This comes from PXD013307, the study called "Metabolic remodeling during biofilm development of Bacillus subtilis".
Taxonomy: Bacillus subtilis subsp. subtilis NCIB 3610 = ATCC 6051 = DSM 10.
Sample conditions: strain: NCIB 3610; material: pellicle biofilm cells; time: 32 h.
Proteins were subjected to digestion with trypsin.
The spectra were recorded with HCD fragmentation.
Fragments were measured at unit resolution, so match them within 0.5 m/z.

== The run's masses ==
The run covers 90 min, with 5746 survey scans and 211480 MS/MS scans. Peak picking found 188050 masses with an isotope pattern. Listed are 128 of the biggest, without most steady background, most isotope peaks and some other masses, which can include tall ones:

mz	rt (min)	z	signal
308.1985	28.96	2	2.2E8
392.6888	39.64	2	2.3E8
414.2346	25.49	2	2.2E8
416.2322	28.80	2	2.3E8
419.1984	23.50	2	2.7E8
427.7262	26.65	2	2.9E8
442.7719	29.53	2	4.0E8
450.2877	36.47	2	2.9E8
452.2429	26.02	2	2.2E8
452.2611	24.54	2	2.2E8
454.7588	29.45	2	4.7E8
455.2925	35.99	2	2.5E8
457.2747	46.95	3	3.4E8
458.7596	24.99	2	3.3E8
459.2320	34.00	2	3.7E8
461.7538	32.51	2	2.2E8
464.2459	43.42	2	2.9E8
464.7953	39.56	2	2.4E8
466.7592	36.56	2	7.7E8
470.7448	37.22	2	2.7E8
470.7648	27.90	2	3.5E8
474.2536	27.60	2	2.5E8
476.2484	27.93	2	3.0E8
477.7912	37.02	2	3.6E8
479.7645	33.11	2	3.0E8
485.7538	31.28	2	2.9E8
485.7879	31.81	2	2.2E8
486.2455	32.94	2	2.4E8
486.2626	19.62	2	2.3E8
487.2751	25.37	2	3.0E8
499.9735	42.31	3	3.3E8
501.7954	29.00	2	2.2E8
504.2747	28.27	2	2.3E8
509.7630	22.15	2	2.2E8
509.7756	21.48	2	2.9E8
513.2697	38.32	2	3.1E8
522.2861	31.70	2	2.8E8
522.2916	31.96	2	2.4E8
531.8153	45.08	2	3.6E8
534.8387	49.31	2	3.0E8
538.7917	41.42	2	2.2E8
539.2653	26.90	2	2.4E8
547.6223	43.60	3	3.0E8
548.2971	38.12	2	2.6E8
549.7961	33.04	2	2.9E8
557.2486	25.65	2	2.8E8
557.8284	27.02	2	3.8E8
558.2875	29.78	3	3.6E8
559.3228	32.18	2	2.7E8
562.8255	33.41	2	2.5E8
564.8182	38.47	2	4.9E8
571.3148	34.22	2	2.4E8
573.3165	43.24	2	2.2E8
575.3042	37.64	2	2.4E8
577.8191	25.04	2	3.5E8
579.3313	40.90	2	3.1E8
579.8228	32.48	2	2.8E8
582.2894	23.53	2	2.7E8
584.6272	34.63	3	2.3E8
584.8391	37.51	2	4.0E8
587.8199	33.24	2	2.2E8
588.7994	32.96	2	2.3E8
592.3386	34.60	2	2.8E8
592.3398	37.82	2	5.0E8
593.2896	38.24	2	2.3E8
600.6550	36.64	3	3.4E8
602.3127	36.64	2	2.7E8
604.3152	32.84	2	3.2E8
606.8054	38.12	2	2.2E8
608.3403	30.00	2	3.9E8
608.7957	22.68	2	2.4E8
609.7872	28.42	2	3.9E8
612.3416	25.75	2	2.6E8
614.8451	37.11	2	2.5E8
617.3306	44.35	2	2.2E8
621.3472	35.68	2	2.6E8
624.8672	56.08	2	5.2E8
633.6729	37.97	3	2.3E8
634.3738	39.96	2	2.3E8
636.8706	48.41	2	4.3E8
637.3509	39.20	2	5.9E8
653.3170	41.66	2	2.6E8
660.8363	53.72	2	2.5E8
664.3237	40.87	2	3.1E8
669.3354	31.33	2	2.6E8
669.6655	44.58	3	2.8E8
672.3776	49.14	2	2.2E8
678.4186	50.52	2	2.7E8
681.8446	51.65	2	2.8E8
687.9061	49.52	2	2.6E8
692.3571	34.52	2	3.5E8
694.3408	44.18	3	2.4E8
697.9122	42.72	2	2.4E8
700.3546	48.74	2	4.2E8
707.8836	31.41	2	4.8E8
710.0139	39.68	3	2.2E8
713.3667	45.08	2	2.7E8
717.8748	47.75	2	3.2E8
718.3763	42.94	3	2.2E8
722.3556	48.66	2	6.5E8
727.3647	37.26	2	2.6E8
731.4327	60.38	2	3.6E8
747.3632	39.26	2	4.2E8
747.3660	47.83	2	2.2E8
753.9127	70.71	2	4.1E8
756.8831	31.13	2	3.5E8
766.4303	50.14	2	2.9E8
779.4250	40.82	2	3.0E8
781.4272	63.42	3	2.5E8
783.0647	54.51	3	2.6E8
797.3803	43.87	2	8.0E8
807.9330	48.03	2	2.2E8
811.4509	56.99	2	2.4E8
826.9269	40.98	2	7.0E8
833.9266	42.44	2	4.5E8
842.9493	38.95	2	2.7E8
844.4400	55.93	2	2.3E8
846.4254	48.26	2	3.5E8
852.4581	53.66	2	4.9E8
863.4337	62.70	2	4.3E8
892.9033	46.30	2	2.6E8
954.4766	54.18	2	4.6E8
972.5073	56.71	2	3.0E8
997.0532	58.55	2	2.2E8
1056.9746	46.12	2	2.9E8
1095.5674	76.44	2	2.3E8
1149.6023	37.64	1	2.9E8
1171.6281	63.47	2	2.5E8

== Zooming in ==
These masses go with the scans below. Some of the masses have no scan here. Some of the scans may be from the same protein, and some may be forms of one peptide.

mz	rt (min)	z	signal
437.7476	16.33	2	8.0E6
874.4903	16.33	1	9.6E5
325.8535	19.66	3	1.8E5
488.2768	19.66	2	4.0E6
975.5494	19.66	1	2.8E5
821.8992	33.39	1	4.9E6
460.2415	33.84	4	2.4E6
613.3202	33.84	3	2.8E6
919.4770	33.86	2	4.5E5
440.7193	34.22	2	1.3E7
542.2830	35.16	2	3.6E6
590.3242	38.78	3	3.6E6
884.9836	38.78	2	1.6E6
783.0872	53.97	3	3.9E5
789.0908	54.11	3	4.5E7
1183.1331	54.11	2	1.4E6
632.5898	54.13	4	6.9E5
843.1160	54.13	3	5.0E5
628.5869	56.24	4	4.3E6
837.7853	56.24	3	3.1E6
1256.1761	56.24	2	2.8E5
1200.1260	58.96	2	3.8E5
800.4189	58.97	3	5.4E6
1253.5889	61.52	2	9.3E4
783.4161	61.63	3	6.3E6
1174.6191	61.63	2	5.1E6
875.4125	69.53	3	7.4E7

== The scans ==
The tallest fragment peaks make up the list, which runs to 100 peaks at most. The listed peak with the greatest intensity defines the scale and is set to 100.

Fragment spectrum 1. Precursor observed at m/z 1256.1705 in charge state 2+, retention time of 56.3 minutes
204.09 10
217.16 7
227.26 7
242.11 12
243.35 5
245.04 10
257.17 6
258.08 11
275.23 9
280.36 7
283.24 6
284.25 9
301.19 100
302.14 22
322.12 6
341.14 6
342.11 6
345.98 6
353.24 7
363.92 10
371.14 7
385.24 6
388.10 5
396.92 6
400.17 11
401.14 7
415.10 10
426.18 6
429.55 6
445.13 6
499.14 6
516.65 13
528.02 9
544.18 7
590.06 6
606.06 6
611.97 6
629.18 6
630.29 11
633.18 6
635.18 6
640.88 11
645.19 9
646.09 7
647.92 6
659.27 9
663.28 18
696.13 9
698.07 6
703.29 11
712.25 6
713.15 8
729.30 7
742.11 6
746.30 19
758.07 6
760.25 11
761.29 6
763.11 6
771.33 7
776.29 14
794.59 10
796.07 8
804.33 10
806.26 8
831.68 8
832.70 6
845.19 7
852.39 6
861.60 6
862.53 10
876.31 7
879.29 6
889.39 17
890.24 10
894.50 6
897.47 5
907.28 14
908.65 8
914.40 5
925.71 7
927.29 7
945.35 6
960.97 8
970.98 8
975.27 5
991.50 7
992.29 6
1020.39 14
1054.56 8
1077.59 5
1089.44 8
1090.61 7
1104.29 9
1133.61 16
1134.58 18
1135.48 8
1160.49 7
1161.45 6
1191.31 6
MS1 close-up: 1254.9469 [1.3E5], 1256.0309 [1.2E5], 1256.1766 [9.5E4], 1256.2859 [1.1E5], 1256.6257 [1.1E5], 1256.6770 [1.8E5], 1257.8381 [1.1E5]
Assignments: 275.23 -> y(2) +KK; 388.10 -> y(3) +L; 630.29 -> y(5) +EL; 729.30 -> y(6) +V; 1133.61 -> y(10); 746.30 -> y(13)++ +PC[+57.0215]T; 245.04 -> b(2) +ML; 415.10 -> b(4) +LG; 544.18 -> b(5) +E; 659.27 -> b(6) +D; 760.25 -> b(7) +T; 907.28 -> b(8) +F; 1020.39 -> b(9) +L; 257.17 -> y(2)-H2O; 258.08 -> y(2)-NH3; 371.14 -> y(3)-NH3; 889.39 -> b(8)-H2O; 879.29 -> a(8); 1089.44 -> a(10); 761.29 -> b(7) M+1; 890.24 -> b(8)-H2O M+1
Hits: {"MLLGEDTFLPC[+57.0215]TPHGIVELLKK": 0.99}

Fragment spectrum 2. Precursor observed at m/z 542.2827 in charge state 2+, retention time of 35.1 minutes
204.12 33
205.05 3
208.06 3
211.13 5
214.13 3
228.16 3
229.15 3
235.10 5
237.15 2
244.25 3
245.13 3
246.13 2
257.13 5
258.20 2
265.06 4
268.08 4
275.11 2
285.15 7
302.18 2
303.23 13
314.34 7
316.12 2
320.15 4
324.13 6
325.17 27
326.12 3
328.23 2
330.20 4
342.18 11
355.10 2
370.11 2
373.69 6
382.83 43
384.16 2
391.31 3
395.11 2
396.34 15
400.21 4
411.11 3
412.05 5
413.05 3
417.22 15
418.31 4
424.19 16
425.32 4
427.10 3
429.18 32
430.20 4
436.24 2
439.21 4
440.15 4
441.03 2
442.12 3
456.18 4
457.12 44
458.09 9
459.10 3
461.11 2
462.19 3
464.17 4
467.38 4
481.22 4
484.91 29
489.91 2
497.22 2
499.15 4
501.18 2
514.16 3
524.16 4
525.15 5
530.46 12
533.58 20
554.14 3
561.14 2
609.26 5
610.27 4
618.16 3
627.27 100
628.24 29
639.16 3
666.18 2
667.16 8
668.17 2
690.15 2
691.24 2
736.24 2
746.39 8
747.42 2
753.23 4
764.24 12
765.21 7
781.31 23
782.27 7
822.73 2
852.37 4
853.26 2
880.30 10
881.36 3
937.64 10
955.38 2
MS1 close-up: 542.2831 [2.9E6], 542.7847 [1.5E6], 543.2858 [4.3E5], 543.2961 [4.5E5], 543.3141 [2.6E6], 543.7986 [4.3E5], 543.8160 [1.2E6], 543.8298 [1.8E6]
Assignments: 204.12 -> y(2) +GK; 303.23 -> y(3) +V; 417.22 -> y(4) +N; 530.46 -> y(5) +L; 627.27 -> y(6) +P; 382.83 -> y(7)++ +H; 484.91 -> y(9)++ +GF; 320.15 -> b(3) +DGF; 457.12 -> b(4) +H; 554.14 -> b(5) +P; 667.16 -> b(6) +L; 781.31 -> b(7) +N; 880.30 -> b(8) +V; 937.64 -> b(9) +G; 746.39 -> y(7)-H2O; 439.21 -> b(4)-H2O; 429.18 -> a(4); 764.24 -> y(7) or b(7)-NH3; 418.31 -> y(4) M+1; 458.09 -> b(4) M+1; 628.24 -> y(6) M+1; 668.17 -> b(6) M+1; 782.27 -> b(7) M+1; 881.36 -> b(8) M+1
Hits: {"DGFHPLNVGK": 0.99}

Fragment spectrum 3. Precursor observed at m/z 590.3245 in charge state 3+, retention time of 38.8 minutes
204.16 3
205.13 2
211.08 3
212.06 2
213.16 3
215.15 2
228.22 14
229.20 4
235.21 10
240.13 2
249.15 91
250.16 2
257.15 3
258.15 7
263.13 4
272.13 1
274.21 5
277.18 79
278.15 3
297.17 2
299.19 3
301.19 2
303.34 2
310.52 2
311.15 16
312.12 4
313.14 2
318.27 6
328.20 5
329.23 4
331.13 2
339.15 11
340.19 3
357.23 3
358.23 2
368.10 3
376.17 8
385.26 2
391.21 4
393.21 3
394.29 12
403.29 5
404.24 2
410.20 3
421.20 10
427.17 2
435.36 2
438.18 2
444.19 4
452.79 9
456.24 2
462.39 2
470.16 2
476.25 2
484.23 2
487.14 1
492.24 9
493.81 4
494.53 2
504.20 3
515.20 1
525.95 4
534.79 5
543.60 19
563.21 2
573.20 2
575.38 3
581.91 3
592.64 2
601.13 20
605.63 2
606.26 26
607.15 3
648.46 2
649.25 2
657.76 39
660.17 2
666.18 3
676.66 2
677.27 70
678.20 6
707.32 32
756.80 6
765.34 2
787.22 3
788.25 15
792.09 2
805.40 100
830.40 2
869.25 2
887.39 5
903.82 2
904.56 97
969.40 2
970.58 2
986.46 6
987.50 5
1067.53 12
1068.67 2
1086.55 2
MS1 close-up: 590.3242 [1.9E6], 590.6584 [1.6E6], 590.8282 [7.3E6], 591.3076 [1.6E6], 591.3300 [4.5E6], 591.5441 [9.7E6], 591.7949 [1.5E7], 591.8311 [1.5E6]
Assignments: 204.16 -> y(2) +GK; 318.27 -> y(3) +N; 830.40 -> y(7); 986.46 -> y(9) +GV; 493.81 -> y(9)++; 543.60 -> y(10)++ +V; 601.13 -> y(11)++ +D; 657.76 -> y(12)++ +I; 707.32 -> y(13)++ +V; 258.15 -> b(3) +EGA; 357.23 -> b(4) +V; 456.24 -> b(5) +V; 421.20 -> b(9)++; 1067.53 -> y(10)-H2O; 339.15 -> b(4)-H2O; 1068.67 -> y(10)-H2O M+1
Hits: {"EGAVVIDVGVNRLENGK": 0.98}

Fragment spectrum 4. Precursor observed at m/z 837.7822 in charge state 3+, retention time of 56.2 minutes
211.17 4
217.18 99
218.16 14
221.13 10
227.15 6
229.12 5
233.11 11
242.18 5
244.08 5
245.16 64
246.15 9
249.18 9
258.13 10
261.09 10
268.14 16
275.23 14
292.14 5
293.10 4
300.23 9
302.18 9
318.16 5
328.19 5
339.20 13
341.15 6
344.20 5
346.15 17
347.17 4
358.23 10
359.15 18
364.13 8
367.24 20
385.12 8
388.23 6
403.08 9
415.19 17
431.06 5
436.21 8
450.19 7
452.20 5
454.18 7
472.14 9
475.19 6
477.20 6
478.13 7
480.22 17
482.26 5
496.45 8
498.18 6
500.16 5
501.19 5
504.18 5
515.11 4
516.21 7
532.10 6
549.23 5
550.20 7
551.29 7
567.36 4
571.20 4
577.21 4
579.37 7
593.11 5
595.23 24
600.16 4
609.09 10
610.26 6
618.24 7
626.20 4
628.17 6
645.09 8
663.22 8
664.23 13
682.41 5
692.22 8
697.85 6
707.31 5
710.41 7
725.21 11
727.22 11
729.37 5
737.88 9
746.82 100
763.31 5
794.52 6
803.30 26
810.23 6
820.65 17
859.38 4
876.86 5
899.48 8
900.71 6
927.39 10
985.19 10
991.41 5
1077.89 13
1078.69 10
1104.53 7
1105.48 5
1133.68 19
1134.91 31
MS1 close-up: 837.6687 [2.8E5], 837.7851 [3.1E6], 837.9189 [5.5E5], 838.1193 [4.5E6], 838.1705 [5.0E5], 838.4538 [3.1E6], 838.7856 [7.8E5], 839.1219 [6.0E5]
Same neutral mass as scan 1, at another charge and at about the same time. Shared peaks include that scan's b(2), b(4), y(2), y(3) and y(10).
Assignments: 275.23 -> y(2) +KK; 388.23 -> y(3) +L; 899.48 -> y(8); 1133.68 -> y(10) +PH; 697.85 -> y(12)++ +C[+57.0215]T; 746.82 -> y(13)++ +P; 803.30 -> y(14)++ +L; 927.39 -> y(16)++ +TF; 1077.89 -> y(19)++ +GED; 245.16 -> b(2) +ML; 358.23 -> b(3) +L; 415.19 -> b(4) +G; 258.13 -> y(2)-NH3; 609.09 -> y(11)-H2O++; 227.15 -> b(2)-H2O; 217.18 -> a(2)
Hits: {"MLLGEDTFLPC[+57.0215]TPHGIVELLKK": 0.99}

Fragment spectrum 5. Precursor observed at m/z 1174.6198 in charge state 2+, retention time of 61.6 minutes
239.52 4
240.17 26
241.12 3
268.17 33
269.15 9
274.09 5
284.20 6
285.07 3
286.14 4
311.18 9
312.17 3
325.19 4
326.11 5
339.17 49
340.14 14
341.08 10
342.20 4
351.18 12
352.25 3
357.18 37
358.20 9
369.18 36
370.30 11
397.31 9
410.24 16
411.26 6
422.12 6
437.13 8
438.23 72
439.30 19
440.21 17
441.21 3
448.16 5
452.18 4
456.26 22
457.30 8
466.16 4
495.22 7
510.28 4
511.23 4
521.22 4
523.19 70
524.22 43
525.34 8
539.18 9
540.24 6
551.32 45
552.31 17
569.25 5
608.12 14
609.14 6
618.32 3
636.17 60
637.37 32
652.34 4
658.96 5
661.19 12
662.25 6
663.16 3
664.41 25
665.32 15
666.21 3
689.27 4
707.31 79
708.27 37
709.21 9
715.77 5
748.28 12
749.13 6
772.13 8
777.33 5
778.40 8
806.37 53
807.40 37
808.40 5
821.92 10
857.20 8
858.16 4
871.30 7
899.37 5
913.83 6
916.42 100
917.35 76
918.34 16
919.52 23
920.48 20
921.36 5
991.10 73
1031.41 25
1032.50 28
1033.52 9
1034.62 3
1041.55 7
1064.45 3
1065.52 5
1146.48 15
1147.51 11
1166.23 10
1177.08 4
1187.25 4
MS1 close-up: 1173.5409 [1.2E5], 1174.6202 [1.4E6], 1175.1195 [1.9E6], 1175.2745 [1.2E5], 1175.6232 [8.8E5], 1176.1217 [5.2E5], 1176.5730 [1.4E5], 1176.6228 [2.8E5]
Assignments: 274.09 -> y(2) +VR; 437.13 -> y(3) +Y; 661.19 -> y(5) +HS; 748.28 -> y(6) +S; 916.42 -> y(8) +PA; 1031.41 -> y(9) +D; 1146.48 -> y(10) +D; 821.92 -> y(15)++; 268.17 -> b(3) +[-17.0265]-QGV; 369.18 -> b(4) +T; 466.16 -> b(5) +P; 523.19 -> b(6) +G; 636.17 -> b(7) +L; 707.31 -> b(8) +A; 806.37 -> b(9) +V; 919.52 -> b(10) +I; 1032.50 -> b(11) +L; 899.37 -> y(8)-NH3; 351.18 -> b(4)-H2O; 448.16 -> b(5)-H2O; 618.32 -> b(7)-H2O; 689.27 -> b(8)-H2O; 240.17 -> a(3); 495.22 -> a(6); 778.40 -> a(9); 352.25 -> b(4)-H2O M+1; 370.30 -> b(4) M+1; 662.25 -> y(5) M+1; 708.27 -> b(8) M+1; 749.13 -> y(6) M+1; 1033.52 -> b(11) M+1; 1147.51 -> y(10) M+1
Hits: {"[-17.0265]-QGVTPGLAVILIGDDPASHSYVR": 0.99}

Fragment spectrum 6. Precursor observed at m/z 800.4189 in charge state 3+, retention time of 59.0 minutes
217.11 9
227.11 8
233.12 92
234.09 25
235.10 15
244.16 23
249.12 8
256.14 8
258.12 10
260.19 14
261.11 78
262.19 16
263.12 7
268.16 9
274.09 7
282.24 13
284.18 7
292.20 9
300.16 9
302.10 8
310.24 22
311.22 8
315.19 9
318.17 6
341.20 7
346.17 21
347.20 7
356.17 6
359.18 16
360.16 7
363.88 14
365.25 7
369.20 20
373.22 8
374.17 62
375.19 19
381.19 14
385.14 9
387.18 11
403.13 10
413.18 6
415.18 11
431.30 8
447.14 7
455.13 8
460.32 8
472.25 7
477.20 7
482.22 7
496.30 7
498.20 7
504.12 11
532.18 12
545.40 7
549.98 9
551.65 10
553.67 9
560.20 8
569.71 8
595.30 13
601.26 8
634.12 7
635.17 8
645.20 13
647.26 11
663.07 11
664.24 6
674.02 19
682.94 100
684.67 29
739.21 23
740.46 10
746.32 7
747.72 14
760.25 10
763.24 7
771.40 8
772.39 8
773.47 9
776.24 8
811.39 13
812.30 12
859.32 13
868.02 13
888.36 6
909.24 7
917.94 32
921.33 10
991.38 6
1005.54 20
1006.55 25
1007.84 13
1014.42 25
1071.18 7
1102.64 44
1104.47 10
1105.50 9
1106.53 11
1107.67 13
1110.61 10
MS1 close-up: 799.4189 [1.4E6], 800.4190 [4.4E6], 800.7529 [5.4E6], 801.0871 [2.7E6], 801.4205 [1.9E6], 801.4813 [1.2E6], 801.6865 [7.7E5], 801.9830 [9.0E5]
Assignments: 260.19 -> y(2) +LK; 373.22 -> y(3) +L; 601.26 -> y(5) +VE; 771.40 -> y(7) +GI; 1005.54 -> y(9) +PH; 1106.53 -> y(10) +T; 634.12 -> y(11)++ +C[+57.0215]; 739.21 -> y(13)++ +LP; 261.11 -> b(2) +M[+15.9949]L; 374.17 -> b(3) +L; 431.30 -> b(4) +G; 560.20 -> b(5) +E; 776.24 -> b(7) +DT; 746.32 -> b(13)++; 413.18 -> b(4)-H2O; 233.12 -> a(2); 346.17 -> a(3); 647.26 -> b(11)++ or a(6); 375.19 -> b(3) M+1
Hits: {"M[+15.9949]LLGEDTFLPC[+57.0215]TPHGIVELLK": 0.99}

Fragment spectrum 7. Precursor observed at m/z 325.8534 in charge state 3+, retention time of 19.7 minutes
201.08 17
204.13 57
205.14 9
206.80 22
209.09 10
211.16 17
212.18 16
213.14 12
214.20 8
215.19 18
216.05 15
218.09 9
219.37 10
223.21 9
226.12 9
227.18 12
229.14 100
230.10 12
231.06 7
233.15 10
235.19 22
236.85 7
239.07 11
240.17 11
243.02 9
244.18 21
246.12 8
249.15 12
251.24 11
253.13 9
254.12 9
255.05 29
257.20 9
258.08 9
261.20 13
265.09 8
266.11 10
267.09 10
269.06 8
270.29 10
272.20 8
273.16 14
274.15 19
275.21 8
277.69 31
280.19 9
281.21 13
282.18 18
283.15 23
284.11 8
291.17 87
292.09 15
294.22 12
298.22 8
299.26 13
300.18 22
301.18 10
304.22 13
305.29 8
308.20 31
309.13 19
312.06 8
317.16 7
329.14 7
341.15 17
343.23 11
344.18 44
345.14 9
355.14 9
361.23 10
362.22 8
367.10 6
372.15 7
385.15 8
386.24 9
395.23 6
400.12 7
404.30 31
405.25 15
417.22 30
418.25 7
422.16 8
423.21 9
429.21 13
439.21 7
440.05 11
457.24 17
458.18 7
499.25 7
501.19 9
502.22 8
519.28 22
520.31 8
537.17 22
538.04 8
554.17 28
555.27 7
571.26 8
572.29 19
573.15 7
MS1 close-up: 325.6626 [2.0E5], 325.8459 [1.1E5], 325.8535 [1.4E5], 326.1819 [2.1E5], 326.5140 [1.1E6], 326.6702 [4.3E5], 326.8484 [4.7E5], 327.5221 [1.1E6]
Assignments: 204.13 -> y(2) +GK; 291.17 -> y(3) +S; 404.30 -> y(4) +L; 519.28 -> y(5) +D; 344.18 -> b(3) +KTN; 457.24 -> b(4) +I; 229.14 -> b(4)++; 572.29 -> b(5) +D; 343.23 -> b(6)++ +L; 277.69 -> b(5)-H2O++; 520.31 -> y(5) M+1; 573.15 -> b(5) M+1
Hits: {"KTNIDLSGK": 0.95}

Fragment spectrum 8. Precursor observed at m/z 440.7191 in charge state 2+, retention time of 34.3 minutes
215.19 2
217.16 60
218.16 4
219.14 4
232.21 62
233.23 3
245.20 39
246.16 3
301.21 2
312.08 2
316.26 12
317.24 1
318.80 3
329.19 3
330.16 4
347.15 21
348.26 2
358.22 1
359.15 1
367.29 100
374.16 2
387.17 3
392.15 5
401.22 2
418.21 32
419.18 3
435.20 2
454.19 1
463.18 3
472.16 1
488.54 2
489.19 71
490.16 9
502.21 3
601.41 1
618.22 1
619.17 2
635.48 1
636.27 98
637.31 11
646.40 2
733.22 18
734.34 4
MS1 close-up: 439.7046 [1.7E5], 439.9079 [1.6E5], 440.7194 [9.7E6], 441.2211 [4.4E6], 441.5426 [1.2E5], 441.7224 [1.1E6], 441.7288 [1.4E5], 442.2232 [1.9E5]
Assignments: 418.21 -> y(4); 636.27 -> y(6) +AM[+15.9949]; 318.80 -> y(6)++; 733.22 -> y(7) +P; 367.29 -> y(7)++; 245.20 -> b(2) +M[+15.9949]P; 316.26 -> b(3) +A; 463.18 -> b(4) +M[+15.9949]; 401.22 -> y(4)-NH3; 217.16 -> a(2); 435.20 -> a(4); 419.18 -> y(4) M+1; 637.31 -> y(6) M+1
Hits: {"M[+15.9949]PAM[+15.9949]TGLK": 0.80}

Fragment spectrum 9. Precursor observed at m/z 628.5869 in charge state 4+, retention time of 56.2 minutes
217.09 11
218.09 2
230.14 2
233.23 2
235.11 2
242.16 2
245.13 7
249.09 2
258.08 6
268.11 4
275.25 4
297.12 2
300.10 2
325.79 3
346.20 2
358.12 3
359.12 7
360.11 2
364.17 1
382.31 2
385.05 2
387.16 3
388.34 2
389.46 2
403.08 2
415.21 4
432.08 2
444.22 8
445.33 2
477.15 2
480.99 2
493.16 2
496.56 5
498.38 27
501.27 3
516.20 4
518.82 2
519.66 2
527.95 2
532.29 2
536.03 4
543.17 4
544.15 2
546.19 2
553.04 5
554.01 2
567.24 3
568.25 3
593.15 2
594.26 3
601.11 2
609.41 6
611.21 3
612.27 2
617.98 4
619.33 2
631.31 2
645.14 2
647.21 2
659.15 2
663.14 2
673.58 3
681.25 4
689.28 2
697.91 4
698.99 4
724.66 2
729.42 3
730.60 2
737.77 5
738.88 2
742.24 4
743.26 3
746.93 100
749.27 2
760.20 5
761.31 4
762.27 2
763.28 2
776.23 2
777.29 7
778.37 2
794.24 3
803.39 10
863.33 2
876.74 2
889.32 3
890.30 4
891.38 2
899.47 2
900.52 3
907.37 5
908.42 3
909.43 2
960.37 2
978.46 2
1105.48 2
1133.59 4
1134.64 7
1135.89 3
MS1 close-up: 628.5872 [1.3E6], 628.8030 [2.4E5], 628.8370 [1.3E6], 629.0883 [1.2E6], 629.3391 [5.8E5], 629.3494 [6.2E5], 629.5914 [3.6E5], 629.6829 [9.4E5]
Same neutral mass as scan 4, at another charge and at about the same time. Shared peaks include scan 4's b(2), b(3), b(4), y(2), y(8), y(10), y(12)++ and y(14)++.
Assignments: 275.25 -> y(2) +KK; 501.27 -> y(4) +LL; 899.47 -> y(8); 1133.59 -> y(10) +PH; 617.98 -> y(11)++ +T; 697.91 -> y(12)++ +C[+57.0215]; 498.38 -> y(13)+++ +P; 803.39 -> y(14)++ +L; 245.13 -> b(2) +ML; 358.12 -> b(3) +L; 415.21 -> b(4) +G; 760.20 -> b(7) +EDT; 907.37 -> b(8) +F; 217.09 -> a(2); 908.42 -> b(8) M+1
Hits: {"MLLGEDTFLPC[+57.0215]TPHGIVELLKK": 0.90}

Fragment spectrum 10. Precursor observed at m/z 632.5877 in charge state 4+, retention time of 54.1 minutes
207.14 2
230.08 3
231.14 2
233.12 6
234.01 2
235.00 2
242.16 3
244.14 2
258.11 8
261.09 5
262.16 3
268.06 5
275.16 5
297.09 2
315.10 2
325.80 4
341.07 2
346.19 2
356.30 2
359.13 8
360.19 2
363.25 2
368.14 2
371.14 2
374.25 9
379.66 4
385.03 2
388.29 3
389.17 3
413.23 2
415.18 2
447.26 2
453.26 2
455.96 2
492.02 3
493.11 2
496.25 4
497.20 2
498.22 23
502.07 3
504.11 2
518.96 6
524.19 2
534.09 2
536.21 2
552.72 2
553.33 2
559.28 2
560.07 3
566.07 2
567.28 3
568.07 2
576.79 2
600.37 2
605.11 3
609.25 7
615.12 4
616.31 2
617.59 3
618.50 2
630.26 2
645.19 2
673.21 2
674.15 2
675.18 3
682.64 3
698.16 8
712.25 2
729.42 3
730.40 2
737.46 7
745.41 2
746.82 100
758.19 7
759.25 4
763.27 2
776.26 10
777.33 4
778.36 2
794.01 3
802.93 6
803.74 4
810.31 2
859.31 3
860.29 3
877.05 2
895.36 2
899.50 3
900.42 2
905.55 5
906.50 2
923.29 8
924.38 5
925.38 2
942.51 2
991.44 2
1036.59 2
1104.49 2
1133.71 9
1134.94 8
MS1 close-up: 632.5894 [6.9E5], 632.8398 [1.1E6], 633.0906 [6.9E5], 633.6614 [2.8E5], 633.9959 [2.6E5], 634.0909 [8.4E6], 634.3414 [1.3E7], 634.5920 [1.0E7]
Against scan 1, this peptide measures about 16.00 Da heavier. Recurring here: scan 1's y(2), y(3), y(5), y(6) and y(10). Moved by the same mass: that scan's b(2) to 261.09, b(6) to 675.18, b(7) to 776.26, b(8) to 923.29.
Assignments: 275.16 -> y(2) +KK; 388.29 -> y(3) +L; 630.26 -> y(5) +EL; 729.42 -> y(6) +V; 899.50 -> y(8) +GI; 1133.71 -> y(10) +PH; 498.22 -> y(13)+++ +PC[+57.0215]T; 802.93 -> y(14)++ +L; 261.09 -> b(2) +M[+15.9949]L; 374.25 -> b(3) +L; 675.18 -> b(6) +GED; 776.26 -> b(7) +T; 923.29 -> b(8) +F; 258.11 -> y(2)-NH3; 233.12 -> a(2); 746.82 -> y(13)++ or b(13)++; 777.33 -> b(7) M+1; 924.38 -> b(8) M+1
Hits: {"M[+15.9949]LLGEDTFLPC[+57.0215]TPHGIVELLKK": 0.99}

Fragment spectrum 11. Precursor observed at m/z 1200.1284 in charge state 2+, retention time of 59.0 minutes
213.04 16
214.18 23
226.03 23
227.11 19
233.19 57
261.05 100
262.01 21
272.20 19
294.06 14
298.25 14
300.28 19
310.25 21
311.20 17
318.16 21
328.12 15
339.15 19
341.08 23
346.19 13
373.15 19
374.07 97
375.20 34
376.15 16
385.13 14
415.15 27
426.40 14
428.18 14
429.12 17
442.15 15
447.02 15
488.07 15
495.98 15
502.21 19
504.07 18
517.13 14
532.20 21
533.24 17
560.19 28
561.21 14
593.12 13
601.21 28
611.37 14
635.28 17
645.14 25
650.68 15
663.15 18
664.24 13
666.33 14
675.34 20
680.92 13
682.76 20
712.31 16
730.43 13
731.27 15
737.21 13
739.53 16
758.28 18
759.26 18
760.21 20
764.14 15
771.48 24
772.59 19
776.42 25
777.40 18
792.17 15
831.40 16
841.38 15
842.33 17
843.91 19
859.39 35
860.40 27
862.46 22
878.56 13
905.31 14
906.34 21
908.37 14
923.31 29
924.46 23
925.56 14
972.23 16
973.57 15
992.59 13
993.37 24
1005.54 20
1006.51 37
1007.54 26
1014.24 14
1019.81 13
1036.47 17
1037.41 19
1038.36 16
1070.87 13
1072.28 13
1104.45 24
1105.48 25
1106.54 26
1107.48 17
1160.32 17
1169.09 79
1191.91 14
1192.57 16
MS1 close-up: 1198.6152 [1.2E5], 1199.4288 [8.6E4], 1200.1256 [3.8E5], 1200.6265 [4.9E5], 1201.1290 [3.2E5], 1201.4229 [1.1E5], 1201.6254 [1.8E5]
Same neutral mass as scan 6, at another charge and at about the same time. Recurring here: scan 6's b(2), b(3), b(5), y(3), y(5), y(7), y(9) and y(10).
Assignments: 373.15 -> y(3) +LLK; 502.21 -> y(4) +E; 601.21 -> y(5) +V; 771.48 -> y(7) +GI; 908.37 -> y(8) +H; 1005.54 -> y(9) +P; 1106.54 -> y(10) +T; 261.05 -> b(2) +M[+15.9949]L; 374.07 -> b(3) +L; 560.19 -> b(5) +GE; 675.34 -> b(6) +D; 923.31 -> b(8) +TF; 1036.47 -> b(9) +L; 758.28 -> b(7)-H2O; 905.31 -> b(8)-H2O; 233.19 -> a(2); 346.19 -> a(3); 532.20 -> a(5); 375.20 -> b(3) M+1; 1107.48 -> y(10) M+1
Hits: {"M[+15.9949]LLGEDTFLPC[+57.0215]TPHGIVELLK": 0.99}

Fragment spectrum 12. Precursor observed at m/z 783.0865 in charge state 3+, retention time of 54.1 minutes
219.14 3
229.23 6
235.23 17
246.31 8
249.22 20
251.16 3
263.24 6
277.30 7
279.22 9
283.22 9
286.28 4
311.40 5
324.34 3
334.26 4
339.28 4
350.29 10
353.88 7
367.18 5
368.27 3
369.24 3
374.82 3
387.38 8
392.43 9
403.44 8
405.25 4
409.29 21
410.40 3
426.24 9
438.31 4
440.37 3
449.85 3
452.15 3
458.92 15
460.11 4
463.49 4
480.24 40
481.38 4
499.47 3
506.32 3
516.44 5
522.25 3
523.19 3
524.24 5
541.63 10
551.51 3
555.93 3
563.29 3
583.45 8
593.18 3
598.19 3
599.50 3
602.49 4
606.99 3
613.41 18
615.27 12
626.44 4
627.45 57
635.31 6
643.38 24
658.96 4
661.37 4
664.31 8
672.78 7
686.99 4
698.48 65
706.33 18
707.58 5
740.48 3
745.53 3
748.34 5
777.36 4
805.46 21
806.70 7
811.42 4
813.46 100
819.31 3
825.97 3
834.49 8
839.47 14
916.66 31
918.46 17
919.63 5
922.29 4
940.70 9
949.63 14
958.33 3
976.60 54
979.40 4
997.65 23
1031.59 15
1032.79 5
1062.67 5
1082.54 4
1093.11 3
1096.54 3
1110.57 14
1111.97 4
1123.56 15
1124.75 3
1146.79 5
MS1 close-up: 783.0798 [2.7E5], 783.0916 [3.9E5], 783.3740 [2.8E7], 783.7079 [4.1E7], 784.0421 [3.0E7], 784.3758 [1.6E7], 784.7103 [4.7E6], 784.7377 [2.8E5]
Relative to scan 5, this peptide measures about 0.99 Da lighter. Shared peaks include scan 5's y(5), y(6), y(8) and y(9).
Assignments: 524.24 -> y(4); 661.37 -> y(5) +H; 748.34 -> y(6) +S; 819.31 -> y(7) +A; 916.66 -> y(8) +P; 458.92 -> y(8)++; 1031.59 -> y(9) +D; 643.38 -> y(5)-H2O; 805.46 -> b(9)-H2O; 918.46 -> b(10)-H2O; 706.33 -> y(13)++ or b(8)-H2O; 1110.57 -> y(22)++ or y(10)-H2O; 919.63 -> b(10)-H2O M+1
Hits: {"QGVTPGLAVILIGD[-18.0106]DPASHSYVR": 0.75, "QGVTPGLAVILIGDD[-18.0106]PASHSYVR": 0.05}
The doubt is over which residue is modified.

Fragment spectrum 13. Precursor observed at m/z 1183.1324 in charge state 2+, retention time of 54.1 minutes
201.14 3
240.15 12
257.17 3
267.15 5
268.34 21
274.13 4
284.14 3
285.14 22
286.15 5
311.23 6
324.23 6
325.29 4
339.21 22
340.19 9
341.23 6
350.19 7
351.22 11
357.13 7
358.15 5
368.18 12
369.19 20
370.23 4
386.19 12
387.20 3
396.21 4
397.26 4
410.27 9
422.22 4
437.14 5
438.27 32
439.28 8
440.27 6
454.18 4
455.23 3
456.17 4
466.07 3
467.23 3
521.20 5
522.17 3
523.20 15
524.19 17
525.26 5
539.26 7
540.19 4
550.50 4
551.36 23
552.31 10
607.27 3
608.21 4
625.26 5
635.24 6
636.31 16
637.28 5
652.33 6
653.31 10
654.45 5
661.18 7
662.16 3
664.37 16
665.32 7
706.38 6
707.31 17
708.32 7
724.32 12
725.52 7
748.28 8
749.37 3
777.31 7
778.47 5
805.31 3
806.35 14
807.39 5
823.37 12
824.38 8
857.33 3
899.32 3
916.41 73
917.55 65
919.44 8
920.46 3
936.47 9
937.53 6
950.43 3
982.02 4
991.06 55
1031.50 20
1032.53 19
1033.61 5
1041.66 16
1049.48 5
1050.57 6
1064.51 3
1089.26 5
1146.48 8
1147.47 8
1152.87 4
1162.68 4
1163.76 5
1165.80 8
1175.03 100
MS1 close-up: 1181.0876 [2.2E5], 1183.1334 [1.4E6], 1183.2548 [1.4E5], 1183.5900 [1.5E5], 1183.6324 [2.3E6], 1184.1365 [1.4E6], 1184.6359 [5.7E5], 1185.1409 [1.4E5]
Against scan 5, the neutral mass is about 17.03 Da heavier. Shared peaks include scan 5's y(2), y(3), y(6), y(8), y(9) and y(10). Shifted by that mass: that scan's b(3) to 285.14, b(4) to 386.19, b(7) to 653.31, b(8) to 724.32, b(9) to 823.37.
Assignments: 274.13 -> y(2) +VR; 437.14 -> y(3) +Y; 524.19 -> y(4) +S; 748.28 -> y(6) +SH; 916.41 -> y(8) +PA; 1031.50 -> y(9) +D; 1146.48 -> y(10) +D; 285.14 -> b(3) +QGV; 386.19 -> b(4) +T; 653.31 -> b(7) +PGL; 724.32 -> b(8) +A; 823.37 -> b(9) +V; 936.47 -> b(10) +I; 1162.68 -> b(12) +LI; 267.15 -> b(3)-H2O; 368.18 -> b(4)-H2O; 369.19 -> b(4)-NH3; 523.20 -> b(6)-NH3; 635.24 -> b(7)-H2O; 636.31 -> b(7)-NH3; 706.38 -> b(8)-H2O; 707.31 -> b(8)-NH3; 805.31 -> b(9)-H2O; 806.35 -> b(9)-NH3; 919.44 -> b(10)-NH3; 625.26 -> a(7); 1175.03 -> precursor-NH3++; 370.23 -> b(4)-NH3 M+1; 387.20 -> b(4) M+1; 525.26 -> y(4) M+1; 637.28 -> b(7)-NH3 M+1; 654.45 -> b(7) M+1; 708.32 -> b(8)-NH3 M+1; 725.52 -> b(8) M+1; 749.37 -> y(6) M+1; 807.39 -> b(9)-NH3 M+1; 824.38 -> b(9) M+1; 920.46 -> b(10)-NH3 M+1; 937.53 -> b(10) M+1
Hits: {"QGVTPGLAVILIGDDPASHSYVR": 0.99}

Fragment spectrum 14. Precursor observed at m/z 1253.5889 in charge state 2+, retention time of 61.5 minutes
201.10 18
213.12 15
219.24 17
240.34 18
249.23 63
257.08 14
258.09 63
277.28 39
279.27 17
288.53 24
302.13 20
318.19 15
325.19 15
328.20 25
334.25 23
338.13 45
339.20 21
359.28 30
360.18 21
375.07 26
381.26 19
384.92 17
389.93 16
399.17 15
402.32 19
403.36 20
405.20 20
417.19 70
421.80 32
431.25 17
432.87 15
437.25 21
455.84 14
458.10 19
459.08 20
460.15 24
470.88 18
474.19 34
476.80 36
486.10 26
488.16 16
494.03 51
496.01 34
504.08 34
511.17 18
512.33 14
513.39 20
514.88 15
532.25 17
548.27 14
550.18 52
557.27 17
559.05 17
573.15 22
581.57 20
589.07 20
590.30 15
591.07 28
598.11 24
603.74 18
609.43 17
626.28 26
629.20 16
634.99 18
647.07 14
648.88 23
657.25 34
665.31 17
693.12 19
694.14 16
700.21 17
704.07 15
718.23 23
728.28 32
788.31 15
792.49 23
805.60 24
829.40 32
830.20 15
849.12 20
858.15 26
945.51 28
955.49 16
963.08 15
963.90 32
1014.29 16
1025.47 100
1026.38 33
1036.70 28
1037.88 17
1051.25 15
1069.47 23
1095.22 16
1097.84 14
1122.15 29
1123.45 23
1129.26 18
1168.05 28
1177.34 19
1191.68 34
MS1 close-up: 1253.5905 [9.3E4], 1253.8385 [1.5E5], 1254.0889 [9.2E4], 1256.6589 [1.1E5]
Assignments: no ion series assigned
Hits: unknown

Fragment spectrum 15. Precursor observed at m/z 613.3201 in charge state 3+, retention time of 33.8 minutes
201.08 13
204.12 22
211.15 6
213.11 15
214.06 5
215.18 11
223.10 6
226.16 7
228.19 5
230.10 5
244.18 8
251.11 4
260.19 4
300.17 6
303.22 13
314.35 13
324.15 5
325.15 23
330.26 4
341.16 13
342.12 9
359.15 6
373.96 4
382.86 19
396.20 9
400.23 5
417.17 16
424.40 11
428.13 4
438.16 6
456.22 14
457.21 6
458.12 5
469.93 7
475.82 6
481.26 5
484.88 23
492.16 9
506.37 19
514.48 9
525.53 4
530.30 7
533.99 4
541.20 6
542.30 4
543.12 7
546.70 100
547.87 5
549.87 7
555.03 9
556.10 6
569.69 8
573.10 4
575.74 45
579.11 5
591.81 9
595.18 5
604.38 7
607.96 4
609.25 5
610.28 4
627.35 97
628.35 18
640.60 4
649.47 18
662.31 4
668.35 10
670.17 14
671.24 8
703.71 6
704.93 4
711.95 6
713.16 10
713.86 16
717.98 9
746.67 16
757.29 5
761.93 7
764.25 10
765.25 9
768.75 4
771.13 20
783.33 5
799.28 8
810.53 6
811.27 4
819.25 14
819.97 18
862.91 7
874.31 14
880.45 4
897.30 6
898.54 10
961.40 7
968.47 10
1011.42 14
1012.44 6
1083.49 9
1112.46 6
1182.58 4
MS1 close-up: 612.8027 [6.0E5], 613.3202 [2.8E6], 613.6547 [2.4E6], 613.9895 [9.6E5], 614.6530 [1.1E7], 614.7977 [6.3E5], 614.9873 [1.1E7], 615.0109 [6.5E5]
Against scan 2, the neutral mass is about 754.39 Da heavier. Shared peaks include that scan's y(2), y(3), y(4), y(5), y(6), y(7)++ and y(9)++.
Assignments: 204.12 -> y(2) +GK; 303.22 -> y(3) +V; 417.17 -> y(4) +N; 530.30 -> y(5) +L; 627.35 -> y(6) +P; 314.35 -> y(6)++; 382.86 -> y(7)++ +H; 456.22 -> y(8)++ +F; 968.47 -> y(9) +G; 484.88 -> y(9)++; 1083.49 -> y(10) +D; 1182.58 -> y(11) +V; 591.81 -> y(11)++; 649.47 -> y(12)++ +D; 713.86 -> y(13)++ +K; 771.13 -> y(14)++ +D; 514.48 -> y(14)+++; 819.25 -> y(15)++ +P; 546.70 -> y(15)+++; 862.91 -> y(16)++ +S; 575.74 -> y(16)+++; 201.08 -> b(2) +IS; 541.20 -> b(5) +PDK; 400.23 -> y(4)-NH3; 628.35 -> y(6) M+1
Hits: {"ISPDKDVDGFHPLNVGK": 0.99}

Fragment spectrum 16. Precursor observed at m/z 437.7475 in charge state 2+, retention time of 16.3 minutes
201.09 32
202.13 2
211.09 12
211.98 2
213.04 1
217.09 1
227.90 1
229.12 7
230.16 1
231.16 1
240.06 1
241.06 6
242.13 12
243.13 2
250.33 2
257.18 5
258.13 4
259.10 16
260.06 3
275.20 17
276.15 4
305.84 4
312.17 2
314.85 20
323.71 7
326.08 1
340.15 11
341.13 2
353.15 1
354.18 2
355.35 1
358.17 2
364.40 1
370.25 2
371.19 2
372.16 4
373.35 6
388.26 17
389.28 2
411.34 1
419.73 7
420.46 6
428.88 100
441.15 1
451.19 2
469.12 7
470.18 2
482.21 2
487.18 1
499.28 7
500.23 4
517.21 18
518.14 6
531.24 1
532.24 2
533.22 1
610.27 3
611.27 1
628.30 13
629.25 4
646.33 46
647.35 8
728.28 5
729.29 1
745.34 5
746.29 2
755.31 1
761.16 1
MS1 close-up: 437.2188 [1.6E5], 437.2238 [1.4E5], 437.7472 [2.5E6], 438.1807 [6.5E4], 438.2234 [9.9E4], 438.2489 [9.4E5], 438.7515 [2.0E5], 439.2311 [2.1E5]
Assignments: 275.20 -> y(2) +KK; 388.26 -> y(3) +L; 517.21 -> y(4) +E; 259.10 -> y(4)++; 646.33 -> y(5) +E; 323.71 -> y(5)++; 745.34 -> y(6) +V; 373.35 -> y(6)++; 229.12 -> b(2) +EV; 358.17 -> b(3) +E; 257.18 -> y(2)-H2O; 371.19 -> y(3)-NH3; 499.28 -> y(4)-H2O; 628.30 -> y(5)-H2O; 314.85 -> y(5)-H2O++; 211.09 -> b(2)-H2O; 340.15 -> b(3)-H2O; 469.12 -> b(4)-H2O; 201.09 -> a(2); 428.88 -> precursor-H2O++; 389.28 -> y(3) M+1; 470.18 -> b(4)-H2O M+1; 518.14 -> y(4) M+1; 647.35 -> y(5) M+1; 746.29 -> y(6) M+1
Hits: {"EVEELKK": 0.90}

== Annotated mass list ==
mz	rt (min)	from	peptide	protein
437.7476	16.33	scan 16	EVEELKK	folD
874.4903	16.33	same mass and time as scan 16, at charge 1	EVEELKK	folD
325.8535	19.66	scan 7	KTNIDLSGK	folD
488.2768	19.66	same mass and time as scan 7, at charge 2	KTNIDLSGK	folD
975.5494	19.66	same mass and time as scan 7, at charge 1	KTNIDLSGK	folD
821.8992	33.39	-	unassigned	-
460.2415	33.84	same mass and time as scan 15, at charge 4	ISPDKDVDGFHPLNVGK	folD
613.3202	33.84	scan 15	ISPDKDVDGFHPLNVGK	folD
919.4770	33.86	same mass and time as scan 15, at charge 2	ISPDKDVDGFHPLNVGK	folD
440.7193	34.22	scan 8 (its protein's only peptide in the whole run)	M[+15.9949]PAM[+15.9949]TGLK (uncertain)	hutH, if the peptide is right (rests on one peptide)
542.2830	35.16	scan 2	DGFHPLNVGK	folD
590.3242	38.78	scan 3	EGAVVIDVGVNRLENGK	folD
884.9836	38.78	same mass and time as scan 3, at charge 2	EGAVVIDVGVNRLENGK	folD
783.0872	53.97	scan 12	QGVTPGLAVILIGD[-18.0106]DPASHSYVR (uncertain)	folD, if the peptide is right
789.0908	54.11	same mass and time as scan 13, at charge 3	QGVTPGLAVILIGDDPASHSYVR	folD
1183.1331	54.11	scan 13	QGVTPGLAVILIGDDPASHSYVR	folD
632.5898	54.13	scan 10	M[+15.9949]LLGEDTFLPC[+57.0215]TPHGIVELLKK	folD
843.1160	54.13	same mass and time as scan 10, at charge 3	M[+15.9949]LLGEDTFLPC[+57.0215]TPHGIVELLKK	folD
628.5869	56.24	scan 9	MLLGEDTFLPC[+57.0215]TPHGIVELLKK	folD
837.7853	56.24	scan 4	MLLGEDTFLPC[+57.0215]TPHGIVELLKK	folD
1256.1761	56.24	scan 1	MLLGEDTFLPC[+57.0215]TPHGIVELLKK	folD
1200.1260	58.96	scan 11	M[+15.9949]LLGEDTFLPC[+57.0215]TPHGIVELLK	folD
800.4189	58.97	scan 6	M[+15.9949]LLGEDTFLPC[+57.0215]TPHGIVELLK	folD
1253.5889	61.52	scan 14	unassigned	-
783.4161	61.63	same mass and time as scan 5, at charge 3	[-17.0265]-QGVTPGLAVILIGDDPASHSYVR	folD
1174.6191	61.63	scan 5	[-17.0265]-QGVTPGLAVILIGDDPASHSYVR	folD
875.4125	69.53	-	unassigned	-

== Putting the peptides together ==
- Scans 1, 2, 3, 4, 5, 6, 7, 9, 10, 11, 13, 15 and 16: 8 peptides of Bifunctional protein FolD (folD, P54382). These scans cover residues 22-51, 113-159 and 222-238 of its 283 residues. Scan 12 may belong here too.